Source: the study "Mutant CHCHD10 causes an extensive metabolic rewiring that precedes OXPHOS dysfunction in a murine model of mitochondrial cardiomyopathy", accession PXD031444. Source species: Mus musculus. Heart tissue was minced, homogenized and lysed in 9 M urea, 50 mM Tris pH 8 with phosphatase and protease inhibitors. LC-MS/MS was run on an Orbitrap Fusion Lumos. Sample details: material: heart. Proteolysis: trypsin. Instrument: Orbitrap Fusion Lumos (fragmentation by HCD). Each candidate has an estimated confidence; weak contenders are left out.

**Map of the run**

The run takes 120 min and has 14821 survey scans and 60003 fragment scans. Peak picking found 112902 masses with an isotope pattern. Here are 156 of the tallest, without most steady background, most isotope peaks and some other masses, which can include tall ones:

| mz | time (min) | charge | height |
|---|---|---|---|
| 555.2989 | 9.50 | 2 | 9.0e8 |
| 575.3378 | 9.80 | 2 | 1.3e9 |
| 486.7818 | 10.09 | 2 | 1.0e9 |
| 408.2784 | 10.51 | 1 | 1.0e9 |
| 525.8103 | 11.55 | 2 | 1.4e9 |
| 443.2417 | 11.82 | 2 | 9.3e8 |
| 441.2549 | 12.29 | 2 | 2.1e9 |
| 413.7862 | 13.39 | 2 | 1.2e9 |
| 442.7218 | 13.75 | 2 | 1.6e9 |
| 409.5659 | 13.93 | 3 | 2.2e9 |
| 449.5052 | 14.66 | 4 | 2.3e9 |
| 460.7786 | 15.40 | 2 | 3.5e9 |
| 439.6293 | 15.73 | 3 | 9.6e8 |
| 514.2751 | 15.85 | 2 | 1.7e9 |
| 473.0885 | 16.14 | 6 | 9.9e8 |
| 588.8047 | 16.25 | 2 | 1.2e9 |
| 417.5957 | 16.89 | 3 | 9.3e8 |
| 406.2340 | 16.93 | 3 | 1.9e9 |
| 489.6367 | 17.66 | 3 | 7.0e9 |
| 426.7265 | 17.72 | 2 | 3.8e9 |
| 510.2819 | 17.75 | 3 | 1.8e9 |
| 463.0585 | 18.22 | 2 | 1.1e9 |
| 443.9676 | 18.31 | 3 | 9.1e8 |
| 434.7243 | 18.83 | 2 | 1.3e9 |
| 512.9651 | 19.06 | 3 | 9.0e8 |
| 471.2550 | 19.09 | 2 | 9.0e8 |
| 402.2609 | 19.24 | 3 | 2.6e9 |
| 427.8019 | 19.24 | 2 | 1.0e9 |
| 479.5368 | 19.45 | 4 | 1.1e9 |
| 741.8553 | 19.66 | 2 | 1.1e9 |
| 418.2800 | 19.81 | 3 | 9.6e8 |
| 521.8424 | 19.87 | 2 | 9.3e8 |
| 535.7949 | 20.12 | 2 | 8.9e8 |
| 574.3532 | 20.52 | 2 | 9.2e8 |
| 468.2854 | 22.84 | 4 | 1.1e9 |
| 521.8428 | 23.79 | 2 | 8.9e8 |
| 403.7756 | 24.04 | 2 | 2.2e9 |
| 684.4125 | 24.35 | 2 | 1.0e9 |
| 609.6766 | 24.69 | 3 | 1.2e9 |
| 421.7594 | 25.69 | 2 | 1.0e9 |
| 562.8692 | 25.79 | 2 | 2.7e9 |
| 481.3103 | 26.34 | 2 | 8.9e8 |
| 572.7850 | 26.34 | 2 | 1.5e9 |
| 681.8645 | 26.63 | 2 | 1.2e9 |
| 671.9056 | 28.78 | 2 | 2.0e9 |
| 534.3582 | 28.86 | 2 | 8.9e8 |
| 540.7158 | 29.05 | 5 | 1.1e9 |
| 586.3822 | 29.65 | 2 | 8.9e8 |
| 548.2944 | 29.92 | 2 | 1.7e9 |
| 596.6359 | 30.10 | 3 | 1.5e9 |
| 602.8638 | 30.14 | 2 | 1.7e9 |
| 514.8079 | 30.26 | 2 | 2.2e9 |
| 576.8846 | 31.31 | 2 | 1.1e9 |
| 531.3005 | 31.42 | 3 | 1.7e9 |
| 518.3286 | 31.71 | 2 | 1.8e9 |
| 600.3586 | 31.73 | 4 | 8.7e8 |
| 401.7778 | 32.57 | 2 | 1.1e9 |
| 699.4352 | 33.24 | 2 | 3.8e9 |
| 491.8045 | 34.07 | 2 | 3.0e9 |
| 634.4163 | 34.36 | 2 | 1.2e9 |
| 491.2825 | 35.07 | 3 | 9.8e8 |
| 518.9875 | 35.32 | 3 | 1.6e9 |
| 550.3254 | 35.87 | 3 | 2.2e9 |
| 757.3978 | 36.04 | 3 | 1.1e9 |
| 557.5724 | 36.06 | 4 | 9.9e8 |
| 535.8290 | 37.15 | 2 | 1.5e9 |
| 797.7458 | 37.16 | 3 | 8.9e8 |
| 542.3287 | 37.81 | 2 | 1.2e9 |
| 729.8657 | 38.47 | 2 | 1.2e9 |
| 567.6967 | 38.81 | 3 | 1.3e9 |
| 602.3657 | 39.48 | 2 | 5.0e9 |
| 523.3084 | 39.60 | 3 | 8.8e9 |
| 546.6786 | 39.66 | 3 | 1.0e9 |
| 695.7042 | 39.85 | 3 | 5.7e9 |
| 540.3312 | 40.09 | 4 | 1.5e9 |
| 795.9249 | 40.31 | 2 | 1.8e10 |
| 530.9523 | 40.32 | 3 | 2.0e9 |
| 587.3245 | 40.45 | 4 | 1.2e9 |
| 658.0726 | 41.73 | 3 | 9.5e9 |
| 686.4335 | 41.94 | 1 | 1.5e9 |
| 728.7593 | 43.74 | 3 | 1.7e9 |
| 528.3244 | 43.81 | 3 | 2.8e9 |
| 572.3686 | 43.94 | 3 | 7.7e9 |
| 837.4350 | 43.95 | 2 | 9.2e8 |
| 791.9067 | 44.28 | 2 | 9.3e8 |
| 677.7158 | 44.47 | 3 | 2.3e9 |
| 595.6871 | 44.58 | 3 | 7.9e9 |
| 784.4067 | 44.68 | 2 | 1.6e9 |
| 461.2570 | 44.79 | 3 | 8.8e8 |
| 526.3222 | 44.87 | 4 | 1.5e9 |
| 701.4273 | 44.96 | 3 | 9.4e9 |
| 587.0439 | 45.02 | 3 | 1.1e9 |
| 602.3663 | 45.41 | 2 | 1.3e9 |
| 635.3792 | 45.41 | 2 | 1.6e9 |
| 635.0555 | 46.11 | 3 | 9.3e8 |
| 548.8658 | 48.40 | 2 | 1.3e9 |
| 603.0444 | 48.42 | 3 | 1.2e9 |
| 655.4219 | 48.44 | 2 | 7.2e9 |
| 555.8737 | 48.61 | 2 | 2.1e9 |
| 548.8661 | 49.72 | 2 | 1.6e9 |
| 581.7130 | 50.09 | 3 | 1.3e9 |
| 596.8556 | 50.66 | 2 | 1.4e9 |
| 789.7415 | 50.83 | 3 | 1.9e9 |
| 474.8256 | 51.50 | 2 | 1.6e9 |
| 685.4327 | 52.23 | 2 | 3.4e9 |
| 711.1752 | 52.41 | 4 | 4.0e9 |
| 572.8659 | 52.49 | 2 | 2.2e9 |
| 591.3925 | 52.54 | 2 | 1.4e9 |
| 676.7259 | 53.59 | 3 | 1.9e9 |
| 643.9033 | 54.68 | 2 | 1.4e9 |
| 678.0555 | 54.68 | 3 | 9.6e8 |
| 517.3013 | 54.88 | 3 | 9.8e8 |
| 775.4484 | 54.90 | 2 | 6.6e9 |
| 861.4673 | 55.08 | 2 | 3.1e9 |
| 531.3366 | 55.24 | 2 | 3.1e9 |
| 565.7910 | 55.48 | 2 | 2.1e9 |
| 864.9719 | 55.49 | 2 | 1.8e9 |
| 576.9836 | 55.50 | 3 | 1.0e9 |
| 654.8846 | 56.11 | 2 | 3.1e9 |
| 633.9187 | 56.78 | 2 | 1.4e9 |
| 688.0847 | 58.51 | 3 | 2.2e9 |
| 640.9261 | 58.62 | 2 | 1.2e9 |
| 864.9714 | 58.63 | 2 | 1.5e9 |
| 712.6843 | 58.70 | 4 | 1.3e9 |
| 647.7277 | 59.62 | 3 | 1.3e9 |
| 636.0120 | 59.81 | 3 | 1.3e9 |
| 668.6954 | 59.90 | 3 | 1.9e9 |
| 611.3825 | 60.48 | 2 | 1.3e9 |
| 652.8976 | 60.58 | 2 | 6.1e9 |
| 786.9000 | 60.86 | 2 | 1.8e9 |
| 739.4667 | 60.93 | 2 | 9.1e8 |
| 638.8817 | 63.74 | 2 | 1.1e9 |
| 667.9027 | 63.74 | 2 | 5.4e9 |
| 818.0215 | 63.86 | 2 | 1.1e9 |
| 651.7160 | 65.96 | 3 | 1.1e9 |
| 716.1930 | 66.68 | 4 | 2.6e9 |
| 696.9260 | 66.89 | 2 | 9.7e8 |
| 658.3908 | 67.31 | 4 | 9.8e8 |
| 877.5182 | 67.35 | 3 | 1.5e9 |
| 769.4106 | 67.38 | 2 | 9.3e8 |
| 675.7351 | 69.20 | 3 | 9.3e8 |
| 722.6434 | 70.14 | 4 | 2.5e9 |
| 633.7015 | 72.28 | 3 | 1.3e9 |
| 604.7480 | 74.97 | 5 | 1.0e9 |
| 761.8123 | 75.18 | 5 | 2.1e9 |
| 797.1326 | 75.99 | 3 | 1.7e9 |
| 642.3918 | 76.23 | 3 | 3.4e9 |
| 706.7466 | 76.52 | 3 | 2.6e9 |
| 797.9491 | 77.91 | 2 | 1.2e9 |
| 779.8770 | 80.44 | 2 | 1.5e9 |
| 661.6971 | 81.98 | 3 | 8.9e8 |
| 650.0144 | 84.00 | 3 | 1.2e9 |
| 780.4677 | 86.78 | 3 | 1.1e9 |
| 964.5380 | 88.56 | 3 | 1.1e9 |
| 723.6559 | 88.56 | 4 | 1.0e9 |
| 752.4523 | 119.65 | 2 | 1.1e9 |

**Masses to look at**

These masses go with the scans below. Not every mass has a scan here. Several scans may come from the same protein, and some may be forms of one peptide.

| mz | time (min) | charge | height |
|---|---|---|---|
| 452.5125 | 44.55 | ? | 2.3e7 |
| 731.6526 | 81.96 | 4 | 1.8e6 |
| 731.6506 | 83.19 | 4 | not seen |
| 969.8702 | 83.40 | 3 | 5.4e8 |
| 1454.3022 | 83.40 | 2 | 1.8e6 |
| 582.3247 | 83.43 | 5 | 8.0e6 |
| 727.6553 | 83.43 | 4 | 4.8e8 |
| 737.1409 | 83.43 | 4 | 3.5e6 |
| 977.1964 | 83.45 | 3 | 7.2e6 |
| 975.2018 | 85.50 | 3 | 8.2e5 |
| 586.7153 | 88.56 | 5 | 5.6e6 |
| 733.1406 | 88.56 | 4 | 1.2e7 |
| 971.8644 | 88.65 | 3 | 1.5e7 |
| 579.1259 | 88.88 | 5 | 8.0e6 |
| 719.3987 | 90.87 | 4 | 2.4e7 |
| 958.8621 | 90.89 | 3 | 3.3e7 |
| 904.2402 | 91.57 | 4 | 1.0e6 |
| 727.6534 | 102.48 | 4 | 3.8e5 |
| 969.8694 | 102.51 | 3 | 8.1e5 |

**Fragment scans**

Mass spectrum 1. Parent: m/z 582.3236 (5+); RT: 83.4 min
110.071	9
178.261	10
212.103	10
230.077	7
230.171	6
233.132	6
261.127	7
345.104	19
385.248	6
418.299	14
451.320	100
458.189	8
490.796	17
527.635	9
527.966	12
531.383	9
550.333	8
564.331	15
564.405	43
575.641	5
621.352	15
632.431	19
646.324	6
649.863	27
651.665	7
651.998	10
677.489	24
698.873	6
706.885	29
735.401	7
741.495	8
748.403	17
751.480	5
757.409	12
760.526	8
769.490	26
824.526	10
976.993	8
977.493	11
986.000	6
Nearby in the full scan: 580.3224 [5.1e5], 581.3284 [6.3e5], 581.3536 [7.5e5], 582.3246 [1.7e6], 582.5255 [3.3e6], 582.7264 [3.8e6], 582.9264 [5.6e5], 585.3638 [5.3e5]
Proposed peptides:
- (tmtpro)-IITHPNFNGNTLDNDIM(ox)LIK(tmtpro) (0.99)
Assigned peaks: 110.071 immonium H, 212.103 internal PN, 230.077 internal DN, 233.132 internal IM(ox)-CO, 261.127 internal IM(ox), 345.104 internal DND, 385.248 b4++, 418.299 b1, 451.320 y1, 458.189 internal LDND, 490.796 b6++, 531.383 b2, 564.331 b7++, 564.405 y2, 621.352 b8++, 632.431 b3, 649.863 b9++, 677.489 y3, 706.885 b10++, 741.495 a4, 748.403 b11-H2O++, 751.480 b4-H2O, 757.409 b11++, 760.526 y4-CH4SO, 769.490 b4, 824.526 y4, 976.993 b15-H2O++, 977.493 b15-NH3++, 986.000 b15++

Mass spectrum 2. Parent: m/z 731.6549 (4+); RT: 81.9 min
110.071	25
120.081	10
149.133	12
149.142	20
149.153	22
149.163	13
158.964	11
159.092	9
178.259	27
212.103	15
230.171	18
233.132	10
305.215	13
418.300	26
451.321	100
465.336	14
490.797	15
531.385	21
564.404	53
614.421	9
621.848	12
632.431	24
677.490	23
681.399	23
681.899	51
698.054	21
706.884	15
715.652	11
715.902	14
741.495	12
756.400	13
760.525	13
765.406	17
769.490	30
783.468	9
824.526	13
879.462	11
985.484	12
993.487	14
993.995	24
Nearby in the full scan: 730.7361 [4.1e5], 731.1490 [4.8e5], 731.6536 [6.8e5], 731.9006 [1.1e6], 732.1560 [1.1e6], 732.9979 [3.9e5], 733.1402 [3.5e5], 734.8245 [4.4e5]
Proposed peptides: unassigned

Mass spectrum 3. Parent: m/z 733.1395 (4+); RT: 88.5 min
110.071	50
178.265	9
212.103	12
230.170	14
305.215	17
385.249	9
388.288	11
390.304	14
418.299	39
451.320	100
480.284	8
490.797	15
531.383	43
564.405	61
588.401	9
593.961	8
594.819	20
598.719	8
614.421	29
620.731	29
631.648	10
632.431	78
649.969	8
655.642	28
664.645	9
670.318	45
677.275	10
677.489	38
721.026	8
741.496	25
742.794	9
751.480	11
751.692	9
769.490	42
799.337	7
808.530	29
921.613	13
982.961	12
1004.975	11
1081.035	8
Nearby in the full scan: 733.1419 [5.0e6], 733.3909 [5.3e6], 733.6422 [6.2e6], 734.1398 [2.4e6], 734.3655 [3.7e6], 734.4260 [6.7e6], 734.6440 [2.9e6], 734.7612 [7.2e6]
Compared with scan 1, this peptide measures about 21.95 Da heavier. Recurring here: scan 1's b2, b3, b4, b4++, b6++, y1, y2 and y3.
Proposed peptides:
- (tmtpro)-IITHPNFNGNTLDNDIMLIK(tmtpro) with a calcium ion in place of two protons (+37.947 Da) (unlocalised) (0.90)
Assigned peaks: 110.071 immonium H, 212.103 internal PN, 305.215 cleaved tag, 385.249 b4++, 390.304 a1, 418.299 b1, 451.320 y1, 490.797 b6++, 531.383 b2, 564.405 y2, 614.421 b3-H2O, 632.431 b3, 677.489 y3, 741.496 a4, 751.480 b4-H2O, 769.490 b4, 808.530 y4, 921.613 y5, 1004.975 b15++, 1081.035 y16++

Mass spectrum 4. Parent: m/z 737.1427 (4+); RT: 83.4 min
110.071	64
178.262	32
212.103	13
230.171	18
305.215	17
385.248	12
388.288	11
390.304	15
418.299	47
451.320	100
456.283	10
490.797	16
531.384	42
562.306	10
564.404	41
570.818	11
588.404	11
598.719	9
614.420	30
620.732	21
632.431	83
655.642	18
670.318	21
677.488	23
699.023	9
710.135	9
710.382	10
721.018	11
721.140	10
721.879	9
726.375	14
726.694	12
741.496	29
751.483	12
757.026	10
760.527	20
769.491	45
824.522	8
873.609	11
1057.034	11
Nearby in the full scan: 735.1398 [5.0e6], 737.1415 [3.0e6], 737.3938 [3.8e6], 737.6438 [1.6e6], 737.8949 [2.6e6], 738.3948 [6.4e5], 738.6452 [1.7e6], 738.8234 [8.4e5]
Proposed peptides:
- (tmtpro)-IITHPNFNGNTLDNDIM(ox)LIK(tmtpro) + a potassium ion in place of a proton (+37.956 Da) (site open) (0.40)
Assigned peaks: 110.071 immonium H, 212.103 internal PN, 305.215 cleaved tag, 385.248 b4++, 390.304 a1, 418.299 b1, 451.320 y1, 490.797 b6++, 531.384 b2, 564.404 y2, 614.420 b3-H2O, 632.431 b3, 677.488 y3, 721.140 precursor-CH4SO++++, 741.496 a4, 751.483 b4-H2O, 760.527 y4-CH4SO, 769.491 b4, 824.522 y4, 873.609 y5-CH4SO

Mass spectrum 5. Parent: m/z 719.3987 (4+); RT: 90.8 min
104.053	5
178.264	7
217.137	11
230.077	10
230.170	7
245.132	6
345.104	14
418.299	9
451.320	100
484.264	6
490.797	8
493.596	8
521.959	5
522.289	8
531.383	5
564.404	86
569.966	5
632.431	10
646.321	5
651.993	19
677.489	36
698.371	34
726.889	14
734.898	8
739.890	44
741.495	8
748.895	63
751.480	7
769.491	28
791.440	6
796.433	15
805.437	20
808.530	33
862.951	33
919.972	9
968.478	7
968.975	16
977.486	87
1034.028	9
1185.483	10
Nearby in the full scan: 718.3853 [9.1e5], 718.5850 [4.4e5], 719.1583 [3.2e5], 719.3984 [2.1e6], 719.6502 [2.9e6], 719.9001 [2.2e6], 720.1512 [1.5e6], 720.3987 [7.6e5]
Proposed peptides:
- (tmtpro)-IITHPNFNGN(-nh3)TLDNDIMLIK(tmtpro) (0.35)
- (tmtpro)-IITHPNFN(-nh3)GNTLDNDIMLIK(tmtpro) (0.35)
Same sequence; the site is what is uncertain.
Assigned peaks under the best match: 104.053 immonium M, 217.137 internal IM-CO, 230.077 internal DN, 245.132 internal IM, 345.104 internal DND, 418.299 b1, 451.320 y1, 490.797 b6++, 531.383 b2, 564.404 y2, 632.431 b3, 677.489 y3, 698.371 b10++, 739.890 b11-H2O++, 741.495 a4, 748.895 b11++, 751.480 b4-H2O, 769.491 b4, 796.433 b12-H2O++, 805.437 b12++, 808.530 y4, 862.951 b13++, 919.972 b14++, 968.478 b15-H2O++, 968.975 b15-NH3++, 977.486 b15++, 1034.028 b16++

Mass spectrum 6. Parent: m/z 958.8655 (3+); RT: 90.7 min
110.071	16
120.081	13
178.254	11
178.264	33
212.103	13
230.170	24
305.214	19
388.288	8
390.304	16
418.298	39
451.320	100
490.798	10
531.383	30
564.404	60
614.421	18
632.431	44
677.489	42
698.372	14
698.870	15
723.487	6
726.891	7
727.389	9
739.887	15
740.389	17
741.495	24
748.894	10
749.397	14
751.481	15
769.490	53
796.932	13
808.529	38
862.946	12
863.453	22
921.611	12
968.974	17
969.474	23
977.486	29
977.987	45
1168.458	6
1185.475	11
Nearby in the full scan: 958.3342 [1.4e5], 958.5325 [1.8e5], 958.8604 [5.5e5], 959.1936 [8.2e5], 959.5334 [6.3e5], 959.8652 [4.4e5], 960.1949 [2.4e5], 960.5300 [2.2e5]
Proposed peptides:
- (tmtpro)-IITHPNFN(-nh3)GNTLDNDIMLIK(tmtpro) (0.35)
- (tmtpro)-IITHPNFNGN(-nh3)TLDNDIMLIK(tmtpro) (0.35)
Same sequence; the site is what is uncertain.
Assigned peaks under the best match: 110.071 immonium H, 120.081 immonium F, 212.103 internal PN, 305.214 cleaved tag, 390.304 a1, 418.298 b1, 451.320 y1, 490.798 b6++, 531.383 b2, 564.404 y2, 614.421 b3-H2O, 632.431 b3, 677.489 y3, 698.372 b10++, 698.870 b10++ iso1, 739.887 b11-H2O++, 740.389 b11-H2O++ iso1, 741.495 a4, 748.894 b11++, 749.397 b11++ iso1, 751.481 b4-H2O, 769.490 b4, 808.529 y4, 862.946 b13++, 863.453 b13++ iso1, 921.611 y5, 968.974 b15-NH3++, 969.474 b15-NH3++ iso1, 977.486 b15++, 977.987 b15++ iso1

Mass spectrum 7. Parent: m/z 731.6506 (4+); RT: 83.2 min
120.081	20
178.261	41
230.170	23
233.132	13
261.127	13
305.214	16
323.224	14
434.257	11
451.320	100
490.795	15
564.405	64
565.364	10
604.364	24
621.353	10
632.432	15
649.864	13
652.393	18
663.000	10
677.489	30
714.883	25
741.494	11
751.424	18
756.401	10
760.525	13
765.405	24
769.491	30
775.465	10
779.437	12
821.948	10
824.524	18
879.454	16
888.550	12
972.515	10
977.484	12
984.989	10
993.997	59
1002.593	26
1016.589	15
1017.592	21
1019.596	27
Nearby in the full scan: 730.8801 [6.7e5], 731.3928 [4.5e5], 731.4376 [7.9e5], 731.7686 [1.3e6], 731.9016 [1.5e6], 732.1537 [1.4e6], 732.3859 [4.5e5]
Proposed peptides: none found

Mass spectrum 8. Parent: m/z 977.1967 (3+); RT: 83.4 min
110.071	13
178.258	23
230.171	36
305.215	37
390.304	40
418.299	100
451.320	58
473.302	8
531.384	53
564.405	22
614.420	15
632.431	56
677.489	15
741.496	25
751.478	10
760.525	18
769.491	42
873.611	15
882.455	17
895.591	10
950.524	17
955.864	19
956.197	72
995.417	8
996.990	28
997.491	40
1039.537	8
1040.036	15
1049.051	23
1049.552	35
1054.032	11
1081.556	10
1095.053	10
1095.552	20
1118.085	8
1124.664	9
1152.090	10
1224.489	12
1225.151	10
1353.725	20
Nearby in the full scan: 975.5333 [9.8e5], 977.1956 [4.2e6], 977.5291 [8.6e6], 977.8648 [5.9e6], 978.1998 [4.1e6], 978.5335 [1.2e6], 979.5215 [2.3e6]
Proposed peptides:
- (tmtpro)-IITHPNFNGNTLDNDIM(ox)LIK(tmtpro), carrying a sodium ion in place of a proton (+21.982 Da) at an undetermined site (0.40)
Assigned peaks: 110.071 immonium H, 305.215 cleaved tag, 390.304 a1, 418.299 b1, 451.320 y1, 531.384 b2, 564.405 y2, 614.420 b3-H2O, 632.431 b3, 677.489 y3, 741.496 a4, 751.478 b4-H2O, 760.525 y4-CH4SO, 769.491 b4, 873.611 y5-CH4SO, 882.455 b13++, 955.864 precursor-CH4SO+++, 996.990 b15++, 997.491 b15++ iso1

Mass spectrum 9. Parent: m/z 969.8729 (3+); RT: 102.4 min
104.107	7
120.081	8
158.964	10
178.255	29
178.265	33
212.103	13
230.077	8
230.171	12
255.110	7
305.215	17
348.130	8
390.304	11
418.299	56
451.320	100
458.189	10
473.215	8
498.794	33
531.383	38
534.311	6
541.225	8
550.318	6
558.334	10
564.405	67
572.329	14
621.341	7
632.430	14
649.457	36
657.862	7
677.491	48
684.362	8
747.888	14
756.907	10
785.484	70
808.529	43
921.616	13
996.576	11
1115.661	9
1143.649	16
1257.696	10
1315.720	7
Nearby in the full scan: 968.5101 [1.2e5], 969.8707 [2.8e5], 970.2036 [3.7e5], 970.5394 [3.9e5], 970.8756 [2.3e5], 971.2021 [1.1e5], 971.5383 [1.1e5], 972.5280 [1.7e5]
The same neutral mass as scan 1, at another charge, but 19 min later. A modification may sit on another residue here, which would move the fragments between the two sites. The peaks in common include that scan's b1, b2, b3, y1, y2 and y3.
Proposed peptides:
- (tmtpro)-IITH(ox)PNFNGNTLDNDIMLIK(tmtpro) (0.90)
Assigned peaks: 120.081 immonium F, 212.103 internal PN, 230.077 internal DN, 255.110 internal TH(ox), 305.215 cleaved tag, 390.304 a1, 418.299 b1, 451.320 y1, 458.189 internal LDND, 473.215 internal PNFN, 498.794 b6++, 531.383 b2, 564.405 y2, 572.329 b7++, 632.430 b3, 657.862 b9++, 677.491 y3, 785.484 b4, 808.529 y4, 921.616 y5, 996.576 b6, 1115.661 a7, 1143.649 b7, 1257.696 b8

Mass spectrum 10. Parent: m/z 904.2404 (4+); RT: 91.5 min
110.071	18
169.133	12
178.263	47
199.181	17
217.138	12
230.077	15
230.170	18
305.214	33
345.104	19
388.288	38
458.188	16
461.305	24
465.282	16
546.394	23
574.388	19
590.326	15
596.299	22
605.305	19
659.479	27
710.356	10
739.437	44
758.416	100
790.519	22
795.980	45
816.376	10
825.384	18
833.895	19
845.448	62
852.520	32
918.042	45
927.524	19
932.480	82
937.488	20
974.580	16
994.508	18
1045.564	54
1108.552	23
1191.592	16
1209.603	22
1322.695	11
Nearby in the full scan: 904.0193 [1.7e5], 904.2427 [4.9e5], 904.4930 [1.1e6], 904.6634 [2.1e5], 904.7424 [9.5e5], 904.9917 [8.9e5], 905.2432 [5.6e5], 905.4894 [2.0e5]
Proposed peptides:
- IITHPNFNGNTLDNDIMLIK(tmtpro)LSSPATLNSR (0.99)
Assigned peaks: 110.071 immonium H, 199.181 a2, 230.077 internal DN, 305.214 cleaved tag, 345.104 internal DND, 458.188 internal LDND, 465.282 b4, 546.394 internal IK(tmtpro), 590.326 y5, 596.299 b11-H2O++, 605.305 b11++, 659.479 internal LIK(tmtpro), 710.356 b13-H2O++, 739.437 y11++, 758.416 y7, 790.519 internal MLIK(tmtpro), 795.980 y12++, 825.384 b15-NH3++, 833.895 b15++, 845.448 y8, 852.520 y13++, 918.042 y14++, 932.480 y9, 937.488 b8, 974.580 y15++, 994.508 b9, 1045.564 y10, 1108.552 b10, 1191.592 b11-H2O, 1209.603 b11, 1322.695 b12

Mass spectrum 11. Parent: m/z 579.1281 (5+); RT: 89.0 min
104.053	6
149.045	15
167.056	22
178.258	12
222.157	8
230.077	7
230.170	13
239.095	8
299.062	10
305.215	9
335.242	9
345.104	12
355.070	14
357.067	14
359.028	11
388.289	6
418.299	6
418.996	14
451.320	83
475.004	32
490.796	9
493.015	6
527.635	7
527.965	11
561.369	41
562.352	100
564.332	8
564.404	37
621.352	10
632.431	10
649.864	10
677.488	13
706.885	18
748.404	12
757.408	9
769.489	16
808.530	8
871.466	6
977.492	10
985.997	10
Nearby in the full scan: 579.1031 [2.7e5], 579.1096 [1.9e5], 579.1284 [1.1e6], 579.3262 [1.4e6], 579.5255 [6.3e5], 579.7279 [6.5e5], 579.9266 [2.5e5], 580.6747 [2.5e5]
Against scan 1, the neutral mass is about 15.98 Da lighter. Shared peaks include that scan's b8++, b9++, b10++, b11++, b15++, y1, y2 and y3. Moved by the same mass: that scan's y4 to 808.530.
Proposed peptides:
- (tmtpro)-IITHPNFNGNTLDNDIMLIK(tmtpro) (0.99)
Assigned peaks: 104.053 immonium M, 230.077 internal DN, 305.215 cleaved tag, 345.104 internal DND, 418.299 b1, 451.320 y1, 490.796 b6++, 564.332 b7++, 564.404 y2, 621.352 b8++, 632.431 b3, 649.864 b9++, 677.488 y3, 706.885 b10++, 748.404 b11-H2O++, 757.408 b11++, 769.489 b4, 808.530 y4, 871.466 b13++, 977.492 b15-NH3++, 985.997 b15++

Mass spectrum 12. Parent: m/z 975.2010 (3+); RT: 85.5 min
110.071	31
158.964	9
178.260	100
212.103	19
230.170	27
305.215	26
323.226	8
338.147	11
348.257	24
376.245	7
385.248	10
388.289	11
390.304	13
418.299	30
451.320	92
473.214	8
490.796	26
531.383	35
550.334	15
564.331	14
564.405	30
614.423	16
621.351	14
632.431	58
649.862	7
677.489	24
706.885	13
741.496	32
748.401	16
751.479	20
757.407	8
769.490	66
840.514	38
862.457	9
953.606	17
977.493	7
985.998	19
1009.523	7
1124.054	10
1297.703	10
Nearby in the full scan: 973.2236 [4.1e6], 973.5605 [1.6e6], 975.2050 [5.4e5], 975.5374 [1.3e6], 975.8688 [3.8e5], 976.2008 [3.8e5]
Against scan 11, the neutral mass is about 31.98 Da heavier. The peaks in common include scan 11's b8++, b9++, b10++, b11++, b15++, y1, y2 and y3. Moved by the same mass: scan 11's y4 to 840.514.
Proposed peptides:
- (tmtpro)-IITHPNFNGNTLDNDIM(diox)LIK(tmtpro) (0.90)
Assigned peaks: 110.071 immonium H, 212.103 internal PN, 305.215 cleaved tag, 376.245 b4-H2O++, 385.248 b4++, 390.304 a1, 418.299 b1, 451.320 y1, 473.214 internal PNFN, 490.796 b6++, 531.383 b2, 564.331 b7++, 564.405 y2, 614.423 b3-H2O, 621.351 b8++, 632.431 b3, 649.862 b9++, 677.489 y3, 706.885 b10++, 741.496 a4, 748.401 b11-H2O++, 751.479 b4-H2O, 757.407 b11++, 769.490 b4, 840.514 y4, 862.457 b13-H2O++, 953.606 y5, 977.493 b15-NH3++, 985.998 b15++, 1124.054 b17++, 1297.703 y8

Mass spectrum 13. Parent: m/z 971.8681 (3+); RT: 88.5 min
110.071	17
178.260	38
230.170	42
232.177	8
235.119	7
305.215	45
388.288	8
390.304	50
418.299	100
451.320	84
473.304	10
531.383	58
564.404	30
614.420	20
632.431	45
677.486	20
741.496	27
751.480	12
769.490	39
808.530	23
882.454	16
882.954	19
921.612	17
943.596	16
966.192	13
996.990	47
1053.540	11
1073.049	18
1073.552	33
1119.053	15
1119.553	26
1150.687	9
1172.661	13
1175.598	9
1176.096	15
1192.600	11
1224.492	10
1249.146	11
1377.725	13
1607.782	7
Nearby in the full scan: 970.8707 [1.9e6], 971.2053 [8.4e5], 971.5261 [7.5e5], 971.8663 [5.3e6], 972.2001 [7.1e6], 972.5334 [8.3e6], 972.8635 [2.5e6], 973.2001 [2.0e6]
Against scan 11, this peptide measures about 21.98 Da heavier. Recurring here: scan 11's b1, b3, b4, y1, y2, y3 and y4. Moved by the same mass, divided by the ion's charge: scan 11's b13++ to 882.454, b15++ to 996.990.
Proposed peptides:
- (tmtpro)-IITHPNFNGNTLDNDIMLIK(tmtpro) plus a sodium ion in place of a proton (+21.982 Da), site not determined (0.90)
Assigned peaks: 110.071 immonium H, 235.119 internal HP, 305.215 cleaved tag, 390.304 a1, 418.299 b1, 451.320 y1, 531.383 b2, 564.404 y2, 614.420 b3-H2O, 632.431 b3, 677.486 y3, 741.496 a4, 751.480 b4-H2O, 769.490 b4, 808.530 y4, 882.454 b13++, 882.954 b13++ iso1, 921.612 y5, 966.192 precursor-NH3+++, 996.990 b15++, 1053.540 b16++, 1073.049 y16++, 1073.552 y16++ iso1, 1119.053 b17++, 1119.553 b17++ iso1, 1150.687 y7, 1175.598 b18++, 1176.096 b18++ iso1

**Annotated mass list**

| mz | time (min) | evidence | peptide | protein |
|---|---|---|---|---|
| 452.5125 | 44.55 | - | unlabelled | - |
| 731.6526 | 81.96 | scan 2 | unlabelled | - |
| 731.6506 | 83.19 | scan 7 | unlabelled | - |
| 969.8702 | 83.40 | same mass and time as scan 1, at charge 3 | (tmtpro)-IITHPNFNGNTLDNDIM(ox)LIK(tmtpro) | Trypsin (P00761) of Sus scrofa, a contaminant |
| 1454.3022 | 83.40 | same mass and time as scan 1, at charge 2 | (tmtpro)-IITHPNFNGNTLDNDIM(ox)LIK(tmtpro) | Trypsin (P00761) of Sus scrofa, a contaminant |
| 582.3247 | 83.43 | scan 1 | (tmtpro)-IITHPNFNGNTLDNDIM(ox)LIK(tmtpro) | Trypsin (P00761) of Sus scrofa, a contaminant |
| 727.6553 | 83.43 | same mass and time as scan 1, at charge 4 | (tmtpro)-IITHPNFNGNTLDNDIM(ox)LIK(tmtpro) | Trypsin (P00761) of Sus scrofa, a contaminant |
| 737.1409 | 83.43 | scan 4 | (tmtpro)-IITHPNFNGNTLDNDIM(ox)LIK(tmtpro) and a potassium ion in place of a proton (+37.956 Da), position not fixed by the fragments (only a guess) | Trypsin (P00761) of Sus scrofa, a contaminant, if the peptide is right |
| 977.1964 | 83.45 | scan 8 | (tmtpro)-IITHPNFNGNTLDNDIM(ox)LIK(tmtpro) + a sodium ion in place of a proton (+21.982 Da) (site open) (only a guess) | Trypsin (P00761) of Sus scrofa, a contaminant, if the peptide is right |
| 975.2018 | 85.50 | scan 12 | (tmtpro)-IITHPNFNGNTLDNDIM(diox)LIK(tmtpro) | Trypsin (P00761) of Sus scrofa, a contaminant |
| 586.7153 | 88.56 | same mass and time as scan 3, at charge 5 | (tmtpro)-IITHPNFNGNTLDNDIMLIK(tmtpro), carrying a calcium ion in place of two protons (+37.947 Da) at an undetermined site | Trypsin (P00761) of Sus scrofa, a contaminant |
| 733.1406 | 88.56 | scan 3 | (tmtpro)-IITHPNFNGNTLDNDIMLIK(tmtpro) plus a calcium ion in place of two protons (+37.947 Da), site not determined | Trypsin (P00761) of Sus scrofa, a contaminant |
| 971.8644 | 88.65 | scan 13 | (tmtpro)-IITHPNFNGNTLDNDIMLIK(tmtpro) plus a sodium ion in place of a proton (+21.982 Da), site not determined | Trypsin (P00761) of Sus scrofa, a contaminant |
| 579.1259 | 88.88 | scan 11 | (tmtpro)-IITHPNFNGNTLDNDIMLIK(tmtpro) | Trypsin (P00761) of Sus scrofa, a contaminant |
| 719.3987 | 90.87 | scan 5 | (tmtpro)-IITHPNFNGN(-nh3)TLDNDIMLIK(tmtpro) (only a guess) | Trypsin (P00761) of Sus scrofa, a contaminant, if the peptide is right |
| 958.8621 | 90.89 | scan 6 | (tmtpro)-IITHPNFN(-nh3)GNTLDNDIMLIK(tmtpro) (only a guess) | Trypsin (P00761) of Sus scrofa, a contaminant, if the peptide is right |
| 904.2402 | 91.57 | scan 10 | IITHPNFNGNTLDNDIMLIK(tmtpro)LSSPATLNSR | Trypsin (P00761) of Sus scrofa, a contaminant |
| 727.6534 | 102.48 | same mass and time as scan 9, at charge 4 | (tmtpro)-IITH(ox)PNFNGNTLDNDIMLIK(tmtpro) | Trypsin (P00761) of Sus scrofa, a contaminant |
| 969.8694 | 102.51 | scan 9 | (tmtpro)-IITH(ox)PNFNGNTLDNDIMLIK(tmtpro) | Trypsin (P00761) of Sus scrofa, a contaminant |

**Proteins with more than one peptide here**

- Scans 1, 3, 9, 10, 11, 12 and 13: 2 peptides of Trypsin (P00761, Sus scrofa), a common contaminant. These scans cover residues 78-107 of its 231 residues. Scans 4, 5, 6 and 8 may belong here too.